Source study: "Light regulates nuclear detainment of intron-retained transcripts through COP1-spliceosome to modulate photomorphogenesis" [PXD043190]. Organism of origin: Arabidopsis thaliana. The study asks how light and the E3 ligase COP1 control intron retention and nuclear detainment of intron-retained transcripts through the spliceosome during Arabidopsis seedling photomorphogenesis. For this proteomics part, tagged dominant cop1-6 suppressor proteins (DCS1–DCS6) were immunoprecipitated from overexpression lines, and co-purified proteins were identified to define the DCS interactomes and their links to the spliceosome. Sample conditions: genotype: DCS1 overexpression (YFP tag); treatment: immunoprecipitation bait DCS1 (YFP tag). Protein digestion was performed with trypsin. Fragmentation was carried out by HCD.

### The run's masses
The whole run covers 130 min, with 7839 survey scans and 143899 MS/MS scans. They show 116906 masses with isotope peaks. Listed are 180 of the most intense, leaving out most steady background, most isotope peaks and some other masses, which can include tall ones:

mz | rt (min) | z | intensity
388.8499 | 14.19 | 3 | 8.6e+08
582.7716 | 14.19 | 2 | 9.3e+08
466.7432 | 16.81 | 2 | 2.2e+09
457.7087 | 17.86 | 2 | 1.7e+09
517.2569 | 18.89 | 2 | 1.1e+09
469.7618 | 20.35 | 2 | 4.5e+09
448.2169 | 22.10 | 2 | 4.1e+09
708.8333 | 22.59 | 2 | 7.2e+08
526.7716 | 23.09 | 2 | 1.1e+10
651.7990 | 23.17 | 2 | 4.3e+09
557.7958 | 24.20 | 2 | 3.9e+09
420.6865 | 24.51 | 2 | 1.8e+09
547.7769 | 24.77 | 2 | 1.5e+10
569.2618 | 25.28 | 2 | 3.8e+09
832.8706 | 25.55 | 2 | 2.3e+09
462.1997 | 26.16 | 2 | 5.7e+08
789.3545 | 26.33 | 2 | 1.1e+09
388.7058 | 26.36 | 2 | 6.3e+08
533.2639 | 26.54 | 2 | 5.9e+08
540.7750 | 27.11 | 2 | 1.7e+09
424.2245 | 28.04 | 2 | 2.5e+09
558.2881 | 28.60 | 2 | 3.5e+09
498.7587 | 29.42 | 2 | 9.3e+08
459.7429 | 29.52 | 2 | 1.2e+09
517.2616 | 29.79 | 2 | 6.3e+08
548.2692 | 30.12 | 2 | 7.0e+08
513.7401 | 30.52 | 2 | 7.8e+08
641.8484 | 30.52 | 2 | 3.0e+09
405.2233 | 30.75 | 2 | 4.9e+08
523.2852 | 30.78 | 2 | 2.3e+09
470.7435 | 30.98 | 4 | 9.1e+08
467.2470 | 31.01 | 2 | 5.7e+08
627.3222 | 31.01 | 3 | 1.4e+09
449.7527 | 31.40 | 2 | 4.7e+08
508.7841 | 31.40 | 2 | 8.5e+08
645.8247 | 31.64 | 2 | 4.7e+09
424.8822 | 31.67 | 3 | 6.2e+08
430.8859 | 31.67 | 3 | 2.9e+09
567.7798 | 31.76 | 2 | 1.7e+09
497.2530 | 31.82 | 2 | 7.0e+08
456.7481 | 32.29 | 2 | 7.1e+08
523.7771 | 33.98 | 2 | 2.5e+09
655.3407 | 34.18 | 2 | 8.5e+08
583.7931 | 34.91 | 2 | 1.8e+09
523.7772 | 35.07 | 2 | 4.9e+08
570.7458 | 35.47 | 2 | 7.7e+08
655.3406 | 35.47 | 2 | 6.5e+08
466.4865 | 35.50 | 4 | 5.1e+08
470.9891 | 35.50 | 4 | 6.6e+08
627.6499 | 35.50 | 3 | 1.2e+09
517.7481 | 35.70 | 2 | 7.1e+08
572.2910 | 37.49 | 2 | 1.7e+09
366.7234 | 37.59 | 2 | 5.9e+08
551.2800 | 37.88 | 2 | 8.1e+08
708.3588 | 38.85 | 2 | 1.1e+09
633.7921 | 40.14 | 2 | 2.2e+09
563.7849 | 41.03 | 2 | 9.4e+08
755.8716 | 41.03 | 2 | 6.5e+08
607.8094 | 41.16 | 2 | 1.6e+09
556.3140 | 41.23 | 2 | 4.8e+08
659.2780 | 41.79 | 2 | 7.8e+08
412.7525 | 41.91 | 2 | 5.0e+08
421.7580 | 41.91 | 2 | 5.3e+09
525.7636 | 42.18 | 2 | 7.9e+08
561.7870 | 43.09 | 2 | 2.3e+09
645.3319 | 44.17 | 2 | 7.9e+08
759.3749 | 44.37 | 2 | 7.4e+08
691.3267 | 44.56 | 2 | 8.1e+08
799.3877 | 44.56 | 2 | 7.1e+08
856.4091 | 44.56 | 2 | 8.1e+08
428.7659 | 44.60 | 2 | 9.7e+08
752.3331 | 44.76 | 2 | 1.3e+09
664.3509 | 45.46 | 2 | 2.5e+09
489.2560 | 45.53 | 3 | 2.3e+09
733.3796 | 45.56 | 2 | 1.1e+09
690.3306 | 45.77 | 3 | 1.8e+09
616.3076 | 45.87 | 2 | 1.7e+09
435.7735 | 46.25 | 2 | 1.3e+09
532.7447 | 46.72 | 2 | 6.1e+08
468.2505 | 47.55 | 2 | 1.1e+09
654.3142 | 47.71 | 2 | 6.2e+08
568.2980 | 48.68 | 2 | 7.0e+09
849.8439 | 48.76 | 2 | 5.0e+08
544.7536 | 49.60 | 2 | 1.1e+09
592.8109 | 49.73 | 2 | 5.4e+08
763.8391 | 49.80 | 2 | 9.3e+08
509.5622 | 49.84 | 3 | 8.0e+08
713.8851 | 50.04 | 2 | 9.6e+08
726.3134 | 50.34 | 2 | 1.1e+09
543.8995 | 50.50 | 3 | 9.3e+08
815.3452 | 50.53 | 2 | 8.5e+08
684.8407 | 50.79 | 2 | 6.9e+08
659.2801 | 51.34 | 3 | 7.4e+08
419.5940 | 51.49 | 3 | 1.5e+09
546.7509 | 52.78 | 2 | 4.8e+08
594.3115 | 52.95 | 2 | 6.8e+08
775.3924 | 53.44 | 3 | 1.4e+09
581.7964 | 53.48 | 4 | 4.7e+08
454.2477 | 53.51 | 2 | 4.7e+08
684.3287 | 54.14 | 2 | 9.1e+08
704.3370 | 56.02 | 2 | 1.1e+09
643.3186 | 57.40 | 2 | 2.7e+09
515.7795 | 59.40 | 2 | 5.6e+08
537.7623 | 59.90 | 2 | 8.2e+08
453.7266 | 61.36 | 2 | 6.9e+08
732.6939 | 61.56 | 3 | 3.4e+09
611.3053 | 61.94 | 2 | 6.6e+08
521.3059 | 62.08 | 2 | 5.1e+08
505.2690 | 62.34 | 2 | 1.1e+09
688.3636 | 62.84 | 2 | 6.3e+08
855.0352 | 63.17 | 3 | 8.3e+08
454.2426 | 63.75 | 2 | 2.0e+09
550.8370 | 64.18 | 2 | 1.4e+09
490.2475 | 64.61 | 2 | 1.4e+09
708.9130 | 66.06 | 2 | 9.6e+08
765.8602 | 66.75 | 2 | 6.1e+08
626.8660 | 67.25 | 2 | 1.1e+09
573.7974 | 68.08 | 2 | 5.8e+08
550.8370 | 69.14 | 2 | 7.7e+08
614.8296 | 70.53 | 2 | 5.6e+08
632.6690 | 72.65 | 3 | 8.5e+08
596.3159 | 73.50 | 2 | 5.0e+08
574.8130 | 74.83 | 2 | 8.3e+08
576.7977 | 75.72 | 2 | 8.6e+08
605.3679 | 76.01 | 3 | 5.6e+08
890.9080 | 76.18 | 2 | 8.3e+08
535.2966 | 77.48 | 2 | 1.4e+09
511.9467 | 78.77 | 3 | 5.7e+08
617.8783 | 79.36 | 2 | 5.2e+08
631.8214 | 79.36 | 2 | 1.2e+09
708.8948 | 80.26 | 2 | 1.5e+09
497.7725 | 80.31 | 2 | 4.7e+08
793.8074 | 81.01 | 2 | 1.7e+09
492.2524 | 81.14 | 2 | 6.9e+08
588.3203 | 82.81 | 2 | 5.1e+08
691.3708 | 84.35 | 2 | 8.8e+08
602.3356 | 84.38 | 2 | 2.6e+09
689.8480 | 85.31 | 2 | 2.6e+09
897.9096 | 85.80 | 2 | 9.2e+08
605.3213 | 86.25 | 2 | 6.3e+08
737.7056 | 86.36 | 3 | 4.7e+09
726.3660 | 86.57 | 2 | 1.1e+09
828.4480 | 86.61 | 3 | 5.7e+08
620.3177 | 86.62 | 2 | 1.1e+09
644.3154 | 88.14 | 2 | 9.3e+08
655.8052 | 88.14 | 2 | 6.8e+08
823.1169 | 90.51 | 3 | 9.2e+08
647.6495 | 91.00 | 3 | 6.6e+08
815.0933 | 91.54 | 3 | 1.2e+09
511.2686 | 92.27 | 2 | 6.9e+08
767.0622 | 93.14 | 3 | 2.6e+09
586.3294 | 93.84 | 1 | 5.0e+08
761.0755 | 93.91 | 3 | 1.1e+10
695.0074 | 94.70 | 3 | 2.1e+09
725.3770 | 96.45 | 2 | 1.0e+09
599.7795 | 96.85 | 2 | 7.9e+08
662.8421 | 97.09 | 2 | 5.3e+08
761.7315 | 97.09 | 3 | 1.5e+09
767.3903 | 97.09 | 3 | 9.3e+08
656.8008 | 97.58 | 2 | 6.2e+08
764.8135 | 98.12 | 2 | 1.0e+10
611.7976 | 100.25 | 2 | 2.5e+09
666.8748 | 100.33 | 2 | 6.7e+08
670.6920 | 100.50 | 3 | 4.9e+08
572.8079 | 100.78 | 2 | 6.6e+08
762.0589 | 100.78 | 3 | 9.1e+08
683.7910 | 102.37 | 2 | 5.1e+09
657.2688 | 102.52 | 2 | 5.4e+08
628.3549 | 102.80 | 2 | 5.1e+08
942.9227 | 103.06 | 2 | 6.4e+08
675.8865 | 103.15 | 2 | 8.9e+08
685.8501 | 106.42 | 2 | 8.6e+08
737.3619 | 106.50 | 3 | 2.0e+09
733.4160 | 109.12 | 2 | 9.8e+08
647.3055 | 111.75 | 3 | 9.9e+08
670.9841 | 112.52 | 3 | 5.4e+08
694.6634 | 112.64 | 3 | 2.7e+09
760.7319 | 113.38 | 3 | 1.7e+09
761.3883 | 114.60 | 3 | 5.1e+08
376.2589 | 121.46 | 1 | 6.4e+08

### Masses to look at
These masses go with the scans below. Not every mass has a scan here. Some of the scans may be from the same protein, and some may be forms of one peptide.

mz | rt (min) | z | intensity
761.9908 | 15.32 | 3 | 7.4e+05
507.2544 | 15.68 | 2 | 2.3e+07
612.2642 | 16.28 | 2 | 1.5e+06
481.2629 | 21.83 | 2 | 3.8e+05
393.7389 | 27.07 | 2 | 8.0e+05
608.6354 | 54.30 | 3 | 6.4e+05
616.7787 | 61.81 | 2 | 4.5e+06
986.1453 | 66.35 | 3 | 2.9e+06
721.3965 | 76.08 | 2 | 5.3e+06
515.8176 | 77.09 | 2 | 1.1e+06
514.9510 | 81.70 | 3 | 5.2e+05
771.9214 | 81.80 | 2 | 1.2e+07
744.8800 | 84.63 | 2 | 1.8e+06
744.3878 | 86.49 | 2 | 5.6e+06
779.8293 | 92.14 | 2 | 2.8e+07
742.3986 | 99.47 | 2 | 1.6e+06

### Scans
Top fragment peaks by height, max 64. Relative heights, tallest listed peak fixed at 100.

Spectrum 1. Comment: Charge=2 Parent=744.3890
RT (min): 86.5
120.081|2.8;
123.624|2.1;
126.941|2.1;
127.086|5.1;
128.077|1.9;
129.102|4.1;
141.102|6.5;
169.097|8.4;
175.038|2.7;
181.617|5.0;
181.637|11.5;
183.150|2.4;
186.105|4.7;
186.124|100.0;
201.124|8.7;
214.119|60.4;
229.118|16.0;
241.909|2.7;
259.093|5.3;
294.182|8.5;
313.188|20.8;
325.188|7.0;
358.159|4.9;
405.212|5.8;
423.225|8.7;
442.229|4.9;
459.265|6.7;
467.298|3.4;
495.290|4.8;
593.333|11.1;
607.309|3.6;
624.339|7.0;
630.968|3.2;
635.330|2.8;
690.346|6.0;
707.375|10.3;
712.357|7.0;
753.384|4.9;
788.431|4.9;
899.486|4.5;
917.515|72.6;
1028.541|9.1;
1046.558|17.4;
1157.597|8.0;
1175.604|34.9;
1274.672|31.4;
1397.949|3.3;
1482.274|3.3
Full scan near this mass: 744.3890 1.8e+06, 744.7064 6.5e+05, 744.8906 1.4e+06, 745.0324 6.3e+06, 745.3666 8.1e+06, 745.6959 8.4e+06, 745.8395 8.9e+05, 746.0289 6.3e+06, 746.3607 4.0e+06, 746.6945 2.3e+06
Fragment ions: 294.18 is y2 +FK; 423.23 is y3 +E; 593.33 is y5 +GI; 707.38 is y6 +N; 917.52 is y8 +PL; 459.27 is y8²⁺; 1046.56 is y9 +E; 1175.60 is y10 +E; 1274.67 is y11 +V; 214.12 is b2 +NV; 313.19 is b3 +V; 442.23 is b4 +E; 129.10 is y1-H2O; 405.21 is y3-H2O; 690.35 is y6-NH3; 1028.54 is y9-H2O; 1157.60 is y10-H2O; 186.12 is a2; 201.12 is VE-CO internal; 229.12 is VE internal; 259.09 is EE internal; 325.19 is PLN internal; 624.34 is PLNGIE internal; 120.08 is immonium F
Shortlist: {"NVVEEPLNGIEFK": 0.99}

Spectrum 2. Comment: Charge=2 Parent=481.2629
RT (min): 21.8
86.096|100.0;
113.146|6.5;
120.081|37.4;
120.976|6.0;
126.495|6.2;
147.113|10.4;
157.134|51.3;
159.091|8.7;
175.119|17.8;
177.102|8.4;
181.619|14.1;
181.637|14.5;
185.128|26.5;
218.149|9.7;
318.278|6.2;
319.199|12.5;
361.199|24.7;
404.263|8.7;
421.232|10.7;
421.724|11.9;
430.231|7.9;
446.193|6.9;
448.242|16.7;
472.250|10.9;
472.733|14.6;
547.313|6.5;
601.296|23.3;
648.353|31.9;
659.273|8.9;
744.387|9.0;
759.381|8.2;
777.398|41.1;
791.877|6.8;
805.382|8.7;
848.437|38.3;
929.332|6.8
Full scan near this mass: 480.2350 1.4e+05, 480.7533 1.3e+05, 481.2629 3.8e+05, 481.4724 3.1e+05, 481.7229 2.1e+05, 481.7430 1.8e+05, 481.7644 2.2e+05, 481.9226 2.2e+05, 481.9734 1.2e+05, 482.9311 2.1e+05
Fragment ions: 147.11 is y1 +K; 218.15 is y2 +A; 319.20 is y3 +T; 448.24 is y4 +E; 547.31 is y5 +V; 648.35 is y6 +T; 777.40 is y7 +E; 848.44 is y8 +A; 185.13 is b2 +LA; 744.39 is b7; 430.23 is y4-H2O; 759.38 is y7-H2O; 157.13 is a2; 472.25 is parent-H2O²⁺; 86.10 is immonium L/I
Shortlist: {"LAETVETAK": 0.99}

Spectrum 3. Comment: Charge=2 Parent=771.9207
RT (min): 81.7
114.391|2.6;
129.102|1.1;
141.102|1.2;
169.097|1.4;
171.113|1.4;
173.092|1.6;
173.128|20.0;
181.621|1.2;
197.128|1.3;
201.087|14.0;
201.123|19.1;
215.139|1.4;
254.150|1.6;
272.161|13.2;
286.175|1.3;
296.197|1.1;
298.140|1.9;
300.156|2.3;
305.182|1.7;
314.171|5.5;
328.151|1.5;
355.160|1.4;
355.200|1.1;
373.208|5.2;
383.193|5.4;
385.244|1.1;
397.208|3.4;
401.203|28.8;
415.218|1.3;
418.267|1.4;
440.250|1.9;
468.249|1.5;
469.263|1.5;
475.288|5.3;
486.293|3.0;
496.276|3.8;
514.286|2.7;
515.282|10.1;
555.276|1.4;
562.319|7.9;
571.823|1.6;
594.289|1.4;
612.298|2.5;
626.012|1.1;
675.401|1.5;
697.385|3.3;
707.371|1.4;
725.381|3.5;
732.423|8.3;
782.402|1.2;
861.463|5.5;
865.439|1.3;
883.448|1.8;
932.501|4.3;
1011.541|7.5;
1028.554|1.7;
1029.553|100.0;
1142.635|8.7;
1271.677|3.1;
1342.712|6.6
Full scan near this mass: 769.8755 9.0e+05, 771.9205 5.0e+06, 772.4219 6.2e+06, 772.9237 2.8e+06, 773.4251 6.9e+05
Fragment ions: 305.18 is y3 +GTK; 418.27 is y4 +L; 475.29 is y5 +G; 562.32 is y6 +S; 675.40 is y7 +L; 732.42 is y8 +G; 861.46 is y9 +E; 932.50 is y10 +A; 1029.55 is y11 +P; 515.28 is y11²⁺; 1142.64 is y12 +I; 571.82 is y12²⁺; 1271.68 is y13 +E; 1342.71 is y14 +A; 201.12 is b2 +TV; 272.16 is b3 +A; 401.20 is b4 +E; 514.29 is b5 +I; 129.10 is y1-H2O; 1011.54 is y11-H2O; 254.15 is b3-H2O; 383.19 is b4-H2O; 496.28 is b5-H2O; 173.13 is a2; 373.21 is a4; 486.29 is a5; 141.10 is PA-CO internal; 169.10 is PA internal; 171.11 is VA internal; 173.09 is AE-CO internal; 201.09 is AE internal; 298.14 is PAE internal; 300.16 is VAE internal; 314.17 is AEI internal; 355.16 is PAEG internal; 555.28 is PAEGLS internal
Shortlist: {"TVAEIPAEGLSGLGTK": 0.99}

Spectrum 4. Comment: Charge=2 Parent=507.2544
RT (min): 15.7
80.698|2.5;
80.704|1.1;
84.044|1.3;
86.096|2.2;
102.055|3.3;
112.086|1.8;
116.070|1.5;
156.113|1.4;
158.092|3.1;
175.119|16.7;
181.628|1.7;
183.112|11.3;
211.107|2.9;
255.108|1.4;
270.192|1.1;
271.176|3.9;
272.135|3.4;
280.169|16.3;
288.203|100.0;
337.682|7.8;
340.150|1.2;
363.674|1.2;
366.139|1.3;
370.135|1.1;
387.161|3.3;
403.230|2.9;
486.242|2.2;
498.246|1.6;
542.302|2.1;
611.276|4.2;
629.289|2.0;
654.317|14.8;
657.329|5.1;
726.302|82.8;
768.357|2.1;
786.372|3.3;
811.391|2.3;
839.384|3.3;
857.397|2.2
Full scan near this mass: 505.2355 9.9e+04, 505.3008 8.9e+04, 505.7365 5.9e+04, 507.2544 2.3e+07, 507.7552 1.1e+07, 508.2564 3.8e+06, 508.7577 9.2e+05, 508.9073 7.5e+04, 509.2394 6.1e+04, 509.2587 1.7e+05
Fragment ions: 175.12 is y1 +R; 288.20 is y2 +L; 403.23 is y3 +D; 629.29 is y5 +ED(-18.01); 857.40 is y7 +DI; 272.14 is b2 +RD; 611.28 is b5 +IED(-18.01); 726.30 is b6 +D; 839.38 is b7 +L; 158.09 is y1-NH3; 270.19 is y2-H2O; 271.18 is y2-NH3; 255.11 is b2-NH3; 811.39 is a7; 498.25 is parent-H2O²⁺; 340.15 is IED(-18.01) internal; 84.04 is immonium E-H2O; 86.10 is immonium L/I; 102.06 is immonium E; 112.09 is immonium R-NH3
Shortlist: {"RDIED(-18.01)DLR": 0.55, "RDIE(-18.01)DDLR": 0.35}

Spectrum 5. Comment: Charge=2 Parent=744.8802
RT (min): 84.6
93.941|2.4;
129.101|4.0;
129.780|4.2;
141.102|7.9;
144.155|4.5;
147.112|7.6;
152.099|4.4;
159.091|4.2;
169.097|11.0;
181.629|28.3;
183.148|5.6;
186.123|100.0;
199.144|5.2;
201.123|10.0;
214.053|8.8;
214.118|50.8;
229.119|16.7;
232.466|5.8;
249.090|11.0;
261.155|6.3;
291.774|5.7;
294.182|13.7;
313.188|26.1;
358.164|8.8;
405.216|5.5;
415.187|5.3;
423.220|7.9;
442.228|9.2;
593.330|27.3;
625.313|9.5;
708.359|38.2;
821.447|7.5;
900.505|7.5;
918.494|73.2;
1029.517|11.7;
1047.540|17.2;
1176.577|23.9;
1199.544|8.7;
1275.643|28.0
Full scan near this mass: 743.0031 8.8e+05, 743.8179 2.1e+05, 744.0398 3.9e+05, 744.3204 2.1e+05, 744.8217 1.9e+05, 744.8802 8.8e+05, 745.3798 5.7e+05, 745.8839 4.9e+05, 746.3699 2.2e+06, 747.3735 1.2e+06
Against scan 1, the neutral mass is about 0.98 Da heavier. Shared peaks include scan 1's b2, b3, b4, y2, y3 and y5. Shifted by that mass: that scan's y6 to 708.36, y8 to 918.49, y9 to 1047.54, y10 to 1176.58, y11 to 1275.64.
Fragment ions: 147.11 is y1 +K; 294.18 is y2 +F; 423.22 is y3 +E; 593.33 is y5 +GI; 708.36 is y6 +N(+0.98); 821.45 is y7 +L; 918.49 is y8 +P; 1047.54 is y9 +E; 1176.58 is y10 +E; 1275.64 is y11 +V; 214.12 is b2 +NV; 313.19 is b3 +V; 442.23 is b4 +E; 129.10 is y1-H2O; 405.22 is y3-H2O; 1029.52 is y9-H2O; 186.12 is a2; 199.14 is VV internal; 201.12 is VE-CO internal; 229.12 is VE internal; 358.16 is VEE internal
Shortlist: {"NVVEEPLN(+0.98)GIEFK": 0.99}

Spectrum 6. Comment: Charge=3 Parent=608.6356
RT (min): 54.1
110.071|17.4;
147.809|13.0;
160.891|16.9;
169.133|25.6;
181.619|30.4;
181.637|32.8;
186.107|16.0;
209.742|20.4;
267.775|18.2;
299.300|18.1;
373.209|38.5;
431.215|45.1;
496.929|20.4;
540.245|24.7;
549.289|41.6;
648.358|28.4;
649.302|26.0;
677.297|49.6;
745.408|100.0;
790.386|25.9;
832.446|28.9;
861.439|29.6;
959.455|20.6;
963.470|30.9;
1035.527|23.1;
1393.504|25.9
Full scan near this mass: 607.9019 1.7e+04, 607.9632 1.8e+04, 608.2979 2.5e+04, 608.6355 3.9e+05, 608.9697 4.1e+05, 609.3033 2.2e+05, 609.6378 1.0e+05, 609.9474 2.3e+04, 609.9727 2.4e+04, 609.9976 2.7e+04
Fragment ions: 549.29 is y5; 648.36 is y6 +V; 745.41 is y7 +P; 373.21 is y7²⁺; 832.45 is y8 +S; 963.47 is y9 +M; 540.25 is b5; 677.30 is b6 +H; 790.39 is b7 +I; 431.22 is b8²⁺ +A; 649.30 is a6; 110.07 is immonium H
Shortlist: {"SDSIHHIAMSPVSDSLK": 0.99}

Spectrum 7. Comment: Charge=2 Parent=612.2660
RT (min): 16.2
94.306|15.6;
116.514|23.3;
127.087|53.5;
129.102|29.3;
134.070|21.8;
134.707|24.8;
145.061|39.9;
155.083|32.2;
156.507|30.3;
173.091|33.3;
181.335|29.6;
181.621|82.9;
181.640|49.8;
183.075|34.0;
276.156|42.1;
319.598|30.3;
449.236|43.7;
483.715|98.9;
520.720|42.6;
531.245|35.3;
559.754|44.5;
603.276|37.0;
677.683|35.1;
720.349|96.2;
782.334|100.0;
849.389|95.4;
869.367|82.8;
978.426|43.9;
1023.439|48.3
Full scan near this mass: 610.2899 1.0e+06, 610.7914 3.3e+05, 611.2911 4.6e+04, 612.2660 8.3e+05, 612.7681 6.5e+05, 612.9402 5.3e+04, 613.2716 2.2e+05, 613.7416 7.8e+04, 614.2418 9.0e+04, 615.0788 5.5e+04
Fragment ions: 276.16 is y2 +EK; 720.35 is y6; 849.39 is y7 +E; 978.43 is y8 +E; 145.06 is b2 +SG; 129.10 is y1-H2O; 531.25 is y9-H2O²⁺; 559.75 is y10-H2O²⁺
Shortlist: {"SGTEESEVEEK": 0.95}

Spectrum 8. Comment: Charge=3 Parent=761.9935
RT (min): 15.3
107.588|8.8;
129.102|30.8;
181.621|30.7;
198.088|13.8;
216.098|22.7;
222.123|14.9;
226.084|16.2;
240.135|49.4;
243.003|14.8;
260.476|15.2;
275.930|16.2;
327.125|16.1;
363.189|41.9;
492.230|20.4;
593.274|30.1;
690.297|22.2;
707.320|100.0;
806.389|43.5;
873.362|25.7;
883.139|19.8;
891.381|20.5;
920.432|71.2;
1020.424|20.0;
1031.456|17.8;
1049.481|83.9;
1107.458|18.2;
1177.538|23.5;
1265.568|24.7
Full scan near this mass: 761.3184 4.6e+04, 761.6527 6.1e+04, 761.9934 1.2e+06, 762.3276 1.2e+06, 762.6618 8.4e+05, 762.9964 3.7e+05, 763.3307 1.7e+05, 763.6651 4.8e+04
Fragment ions: 363.19 is y3 +SEK; 492.23 is y4 +E; 593.27 is y5 +T; 707.32 is y6 +N; 806.39 is y7 +V; 920.43 is y8 +N; 1049.48 is y9 +E; 1177.54 is y10 +Q; 690.30 is b6; 891.38 is b8 +SN; 1020.42 is b9 +E; 1107.46 is b10 +S; 129.10 is y1-H2O; 1031.46 is y9-H2O; 240.14 is b2-H2O; 873.36 is b8-H2O; 198.09 is SQ-H2O internal; 216.10 is SQ internal
Shortlist: {"EKEESSSNESQENVNTESEK": 0.99}

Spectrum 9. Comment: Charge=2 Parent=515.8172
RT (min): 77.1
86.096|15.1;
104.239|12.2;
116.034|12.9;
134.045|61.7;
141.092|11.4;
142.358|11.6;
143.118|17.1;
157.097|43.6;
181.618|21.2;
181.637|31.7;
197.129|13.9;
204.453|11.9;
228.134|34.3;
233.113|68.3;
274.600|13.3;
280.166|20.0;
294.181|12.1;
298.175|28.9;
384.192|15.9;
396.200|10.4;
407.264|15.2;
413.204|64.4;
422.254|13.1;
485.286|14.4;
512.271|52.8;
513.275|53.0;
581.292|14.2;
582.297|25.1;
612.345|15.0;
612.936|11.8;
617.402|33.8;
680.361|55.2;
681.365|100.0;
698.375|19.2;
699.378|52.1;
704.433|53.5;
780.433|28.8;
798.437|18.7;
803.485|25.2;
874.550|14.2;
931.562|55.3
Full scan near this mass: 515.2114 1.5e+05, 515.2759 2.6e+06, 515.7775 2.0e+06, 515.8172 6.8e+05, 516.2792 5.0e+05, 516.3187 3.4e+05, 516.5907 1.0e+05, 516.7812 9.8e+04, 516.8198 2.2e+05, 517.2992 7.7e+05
Fragment ions: 294.18 is y2 +FK; 407.26 is y3 +L; 617.40 is y5 +PI; 704.43 is y6 +S; 931.56 is y9 +GAV; 157.10 is b2 +VG; 228.13 is b3 +A; 280.17 is SPI-H2O internal; 298.18 is SPI internal; 86.10 is immonium L/I
Shortlist: {"VGAVSPILFK": 0.99}

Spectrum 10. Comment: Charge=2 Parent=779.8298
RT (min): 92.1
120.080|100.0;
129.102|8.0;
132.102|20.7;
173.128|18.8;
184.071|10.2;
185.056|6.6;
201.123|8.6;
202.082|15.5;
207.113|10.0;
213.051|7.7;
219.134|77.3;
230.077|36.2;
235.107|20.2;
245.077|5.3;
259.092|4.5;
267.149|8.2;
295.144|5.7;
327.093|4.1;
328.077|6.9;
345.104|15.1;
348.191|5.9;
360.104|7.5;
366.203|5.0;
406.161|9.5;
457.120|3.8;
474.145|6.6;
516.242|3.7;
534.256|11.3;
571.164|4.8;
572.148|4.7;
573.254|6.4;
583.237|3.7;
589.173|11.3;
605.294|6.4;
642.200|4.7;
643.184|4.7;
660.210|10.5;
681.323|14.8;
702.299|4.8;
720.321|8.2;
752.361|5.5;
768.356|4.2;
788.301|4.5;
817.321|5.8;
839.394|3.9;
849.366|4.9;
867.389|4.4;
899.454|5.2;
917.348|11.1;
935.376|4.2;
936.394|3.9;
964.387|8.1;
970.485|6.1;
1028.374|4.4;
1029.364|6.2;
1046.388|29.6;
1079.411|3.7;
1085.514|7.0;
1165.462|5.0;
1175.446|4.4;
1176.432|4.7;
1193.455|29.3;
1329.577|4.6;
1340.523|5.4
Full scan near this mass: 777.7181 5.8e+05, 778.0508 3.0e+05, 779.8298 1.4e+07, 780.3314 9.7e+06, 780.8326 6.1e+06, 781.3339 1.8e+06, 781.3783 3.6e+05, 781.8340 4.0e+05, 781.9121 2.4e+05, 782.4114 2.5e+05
Fragment ions: 132.10 is y1 +L; 219.13 is y2 +S; 366.20 is y3 +F; 899.45 is y7; 970.49 is y8 +A; 1085.51 is y9 +D; 1329.58 is y11 +DE; 230.08 is b2 +ND; 345.10 is b3 +D; 474.15 is b4 +E; 589.17 is b5 +D; 660.21 is b6 +A; 788.30 is b7 +K; 917.35 is b8 +E; 1046.39 is b9 +E; 1193.46 is b10 +F; 1340.52 is b11 +F; 201.12 is y2-H2O; 348.19 is y3-H2O; 534.26 is y9-H2O²⁺; 213.05 is b2-NH3; 327.09 is b3-H2O; 328.08 is b3-NH3; 457.12 is b4-NH3; 571.16 is b5-H2O; 572.15 is b5-NH3; 642.20 is b6-H2O; 643.18 is b6-NH3; 1028.37 is b9-H2O; 1029.36 is b9-NH3; 1175.45 is b10-H2O; 1176.43 is b10-NH3; 202.08 is a2; 1165.46 is a10; 207.11 is FS-CO internal; 235.11 is FS internal; 245.08 is DE internal; 259.09 is EE internal; 267.15 is FF-CO internal; 295.14 is FF internal; 360.10 is DDE internal; 406.16 is EEF internal; 120.08 is immonium F
Shortlist: {"NDDEDAKEEFFSL": 0.99}

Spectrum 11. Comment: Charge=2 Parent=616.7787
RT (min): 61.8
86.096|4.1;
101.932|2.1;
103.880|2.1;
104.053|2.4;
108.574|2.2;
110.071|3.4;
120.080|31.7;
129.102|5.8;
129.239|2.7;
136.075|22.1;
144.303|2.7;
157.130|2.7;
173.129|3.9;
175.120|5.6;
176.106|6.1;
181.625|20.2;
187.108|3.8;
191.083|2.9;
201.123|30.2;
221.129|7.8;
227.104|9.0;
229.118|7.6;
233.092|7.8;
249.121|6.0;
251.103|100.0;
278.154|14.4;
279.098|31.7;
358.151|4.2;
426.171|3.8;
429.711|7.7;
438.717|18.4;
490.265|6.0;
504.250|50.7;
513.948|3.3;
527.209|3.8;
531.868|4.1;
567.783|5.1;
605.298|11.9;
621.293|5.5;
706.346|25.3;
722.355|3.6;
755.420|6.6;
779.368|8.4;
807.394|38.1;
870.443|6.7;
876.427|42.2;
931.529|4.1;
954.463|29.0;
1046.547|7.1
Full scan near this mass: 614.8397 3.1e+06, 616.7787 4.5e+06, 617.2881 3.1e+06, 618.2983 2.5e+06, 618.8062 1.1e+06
Fragment ions: 278.15 is y2 +MK; 504.25 is y4 +PE; 605.30 is y5 +T; 706.35 is y6 +T; 807.39 is y7 +T; 954.46 is y8 +F; 279.10 is b2 +DY; 426.17 is b3 +F; 129.10 is y1-H2O; 251.10 is a2; 227.10 is PE internal; 104.05 is immonium M; 120.08 is immonium F; 136.08 is immonium Y
Shortlist: {"DYFTTTPEMK": 0.99}

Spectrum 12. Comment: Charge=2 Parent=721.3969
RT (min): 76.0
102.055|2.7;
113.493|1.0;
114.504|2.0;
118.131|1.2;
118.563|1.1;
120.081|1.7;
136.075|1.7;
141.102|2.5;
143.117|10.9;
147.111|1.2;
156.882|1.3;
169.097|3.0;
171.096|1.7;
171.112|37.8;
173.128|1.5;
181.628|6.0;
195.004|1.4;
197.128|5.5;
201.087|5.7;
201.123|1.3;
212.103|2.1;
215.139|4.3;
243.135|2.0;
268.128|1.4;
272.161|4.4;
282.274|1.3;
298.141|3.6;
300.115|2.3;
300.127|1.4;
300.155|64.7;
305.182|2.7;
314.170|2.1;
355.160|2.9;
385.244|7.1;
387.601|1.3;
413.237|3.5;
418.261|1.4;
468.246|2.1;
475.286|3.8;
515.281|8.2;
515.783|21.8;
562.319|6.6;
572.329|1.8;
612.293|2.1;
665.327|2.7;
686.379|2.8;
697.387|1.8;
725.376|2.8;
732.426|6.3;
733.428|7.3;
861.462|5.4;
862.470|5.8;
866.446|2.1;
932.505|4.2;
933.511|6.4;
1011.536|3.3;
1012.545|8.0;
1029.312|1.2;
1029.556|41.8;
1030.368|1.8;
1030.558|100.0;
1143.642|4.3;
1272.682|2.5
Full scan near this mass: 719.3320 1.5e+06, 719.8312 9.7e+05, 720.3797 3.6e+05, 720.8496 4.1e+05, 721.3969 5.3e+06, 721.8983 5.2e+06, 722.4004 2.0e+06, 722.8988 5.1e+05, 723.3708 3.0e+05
Relative to scan 3, the neutral mass is about 101.05 Da lighter. The peaks in common include scan 3's y4, y5, y6, y8, y9, y10, y11 and y11²⁺. Moved by the same mass: scan 3's b3 to 171.11 (b2 here), b4 to 300.16 (b3 here), b5 to 413.24 (b4 here).
Fragment ions: 147.11 is y1 +K; 305.18 is y3 +GT; 418.26 is y4 +L; 475.29 is y5 +G; 562.32 is y6 +S; 732.43 is y8 +GL; 861.46 is y9 +E; 932.51 is y10 +A; 1029.56 is y11 +P; 515.28 is y11²⁺; 171.11 is b2 +VA; 300.16 is b3 +E; 413.24 is b4 +I; 1011.54 is y11-H2O; 862.47 is b9-H2O; 143.12 is a2; 272.16 is a3; 385.24 is a4; 141.10 is PA-CO internal; 169.10 is PA internal; 173.13 is LS-CO internal; 201.09 is AE internal; 201.12 is LS internal; 215.14 is EI-CO internal; 243.14 is EI internal; 298.14 is PAE internal; 314.17 is AEI internal; 355.16 is PAEG internal; 468.25 is PAEGL internal; 102.06 is immonium E
Shortlist: {"VAEIPAEGLSGLGTK": 0.99}

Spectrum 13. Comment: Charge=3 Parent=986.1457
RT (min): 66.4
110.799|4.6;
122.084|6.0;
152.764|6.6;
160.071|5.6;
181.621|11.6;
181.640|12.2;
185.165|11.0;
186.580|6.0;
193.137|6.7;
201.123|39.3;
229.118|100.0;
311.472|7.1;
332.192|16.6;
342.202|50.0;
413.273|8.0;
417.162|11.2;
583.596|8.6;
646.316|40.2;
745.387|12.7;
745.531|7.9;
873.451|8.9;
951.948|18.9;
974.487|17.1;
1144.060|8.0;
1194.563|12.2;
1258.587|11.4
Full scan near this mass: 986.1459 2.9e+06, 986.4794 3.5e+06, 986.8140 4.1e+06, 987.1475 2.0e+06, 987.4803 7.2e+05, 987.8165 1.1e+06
Fragment ions: 332.19 is y3 +NAK; 646.32 is y7; 745.39 is y8 +V; 873.45 is y9 +Q; 974.49 is y10 +T; 1194.56 is y12 +GY; 1258.59 is y24²⁺; 229.12 is b2 +VE; 342.20 is b3 +L; 201.12 is a2; 417.16 is TEGE internal
Shortlist: {"VELVTEGEVVHGQQEQGYTQVGGAENAK": 0.90}

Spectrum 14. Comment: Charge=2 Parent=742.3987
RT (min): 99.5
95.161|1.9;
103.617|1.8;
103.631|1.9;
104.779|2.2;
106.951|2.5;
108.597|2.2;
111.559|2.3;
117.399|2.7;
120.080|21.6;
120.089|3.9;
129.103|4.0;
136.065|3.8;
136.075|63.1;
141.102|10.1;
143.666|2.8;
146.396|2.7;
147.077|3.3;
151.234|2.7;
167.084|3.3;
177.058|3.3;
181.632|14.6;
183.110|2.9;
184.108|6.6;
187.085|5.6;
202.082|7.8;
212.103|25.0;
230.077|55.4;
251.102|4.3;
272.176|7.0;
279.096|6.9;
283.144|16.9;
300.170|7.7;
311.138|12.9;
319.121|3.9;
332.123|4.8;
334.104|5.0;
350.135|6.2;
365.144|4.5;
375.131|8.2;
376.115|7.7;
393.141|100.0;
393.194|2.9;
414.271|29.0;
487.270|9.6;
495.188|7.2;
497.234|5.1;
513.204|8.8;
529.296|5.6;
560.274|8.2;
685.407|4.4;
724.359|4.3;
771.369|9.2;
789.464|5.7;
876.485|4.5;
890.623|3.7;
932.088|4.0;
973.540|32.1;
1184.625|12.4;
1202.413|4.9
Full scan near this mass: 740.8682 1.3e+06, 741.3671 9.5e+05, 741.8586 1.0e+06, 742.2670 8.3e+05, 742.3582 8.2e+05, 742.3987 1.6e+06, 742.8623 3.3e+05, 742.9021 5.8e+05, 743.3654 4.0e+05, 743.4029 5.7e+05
Fragment ions: 414.27 is y4; 529.30 is y5 +D; 789.46 is y7 +FI; 876.49 is y8 +S; 973.54 is y9 +P; 487.27 is y9²⁺; 1184.63 is y11 +PN; 300.17 is b2 +LW; 129.10 is y1-H2O; 272.18 is a2; 560.27 is PSFID internal; 120.08 is immonium F
Shortlist: {"LWPNPSFIDPAVK": 0.99}

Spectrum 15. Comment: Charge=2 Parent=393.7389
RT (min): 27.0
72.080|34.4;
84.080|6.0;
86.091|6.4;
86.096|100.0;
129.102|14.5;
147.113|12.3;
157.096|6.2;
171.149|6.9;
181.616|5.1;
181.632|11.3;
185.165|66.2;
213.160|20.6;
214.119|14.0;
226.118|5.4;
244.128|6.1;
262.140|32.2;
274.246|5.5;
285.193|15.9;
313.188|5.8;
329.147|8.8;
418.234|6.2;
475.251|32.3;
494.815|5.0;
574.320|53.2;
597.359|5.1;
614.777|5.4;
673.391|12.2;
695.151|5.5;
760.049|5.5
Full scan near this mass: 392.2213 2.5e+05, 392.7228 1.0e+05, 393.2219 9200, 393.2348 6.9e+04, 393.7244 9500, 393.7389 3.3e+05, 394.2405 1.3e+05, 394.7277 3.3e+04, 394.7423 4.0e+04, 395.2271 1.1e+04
Fragment ions: 147.11 is y1 +K; 262.14 is y2 +D; 418.23 is y4 +GV; 475.25 is y5 +G; 574.32 is y6 +V; 673.39 is y7 +V; 213.16 is b2 +IV; 129.10 is y1-H2O; 244.13 is y2-H2O; 185.17 is a2; 157.10 is VG internal; 214.12 is VGG internal; 313.19 is VVGG internal; 329.15 is GGVD internal; 72.08 is immonium V; 84.08 is immonium K-NH3; 86.10 is immonium L/I
Shortlist: {"IVVGGVDK": 0.99}

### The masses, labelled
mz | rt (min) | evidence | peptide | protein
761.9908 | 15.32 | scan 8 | EKEESSSNESQENVNTESEK | Uncharacterized protein (F4IKG5)
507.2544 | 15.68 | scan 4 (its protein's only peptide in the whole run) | RDIED(-18.01)DLR (site uncertain) | Alpha/beta-Hydrolases superfamily protein (Q9FI59) (rests on one peptide)
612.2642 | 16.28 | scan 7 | SGTEESEVEEK | Uncharacterized protein (F4IKG5)
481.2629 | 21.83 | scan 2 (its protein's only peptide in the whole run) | LAETVETAK | Late embryogenesis abundant protein (LEA) family protein (F4J573) (rests on one peptide)
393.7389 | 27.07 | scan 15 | IVVGGVDK | Uncharacterized protein (F4IKG5)
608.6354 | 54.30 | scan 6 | SDSIHHIAMSPVSDSLK | hypothetical protein (A0A384KMG1)
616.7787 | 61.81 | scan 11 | DYFTTTPEMK | hypothetical protein (A0A178W3A8)
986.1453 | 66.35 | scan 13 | VELVTEGEVVHGQQEQGYTQVGGAENAK | hypothetical protein (A0A178W3A8)
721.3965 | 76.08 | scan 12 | VAEIPAEGLSGLGTK | RPL31A (or a close relative)
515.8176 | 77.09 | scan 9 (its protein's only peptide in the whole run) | VGAVSPILFK | EXPB1 (rests on one peptide)
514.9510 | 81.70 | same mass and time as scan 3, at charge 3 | TVAEIPAEGLSGLGTK | RPL31A (or a close relative)
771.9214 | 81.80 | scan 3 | TVAEIPAEGLSGLGTK | RPL31A (or a close relative)
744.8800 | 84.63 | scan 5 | NVVEEPLN(+0.98)GIEFK | PMD2
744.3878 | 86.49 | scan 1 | NVVEEPLNGIEFK | PMD2
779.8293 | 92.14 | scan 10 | NDDEDAKEEFFSL | RPL31A (or a close relative)
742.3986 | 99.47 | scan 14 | LWPNPSFIDPAVK | hypothetical protein (A0A384KMG1)

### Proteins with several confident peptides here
- Scans 3, 10 and 12: 3 peptides of Large ribosomal subunit protein eL31z (RPL31A, Q9SLL7). These scans cover residues 84-96 and 98-113 of its 119 residues. Each could also come from a close relative.
- Scans 6 and 14: 2 peptides of hypothetical protein (At3g20680, A0A384KMG1). These scans cover residues 153-165 and 169-185 of its 338 residues.
- Scans 7, 8 and 15: 3 peptides of Uncharacterized protein (At2g22795, F4IKG5). These scans cover residues 53-60, 247-257 and 624-643 of its 734 residues.
- Scans 11 and 13: 2 peptides of hypothetical protein (At1g27090, A0A178W3A8). These scans cover residues 238-247 and 303-330 of its 420 residues.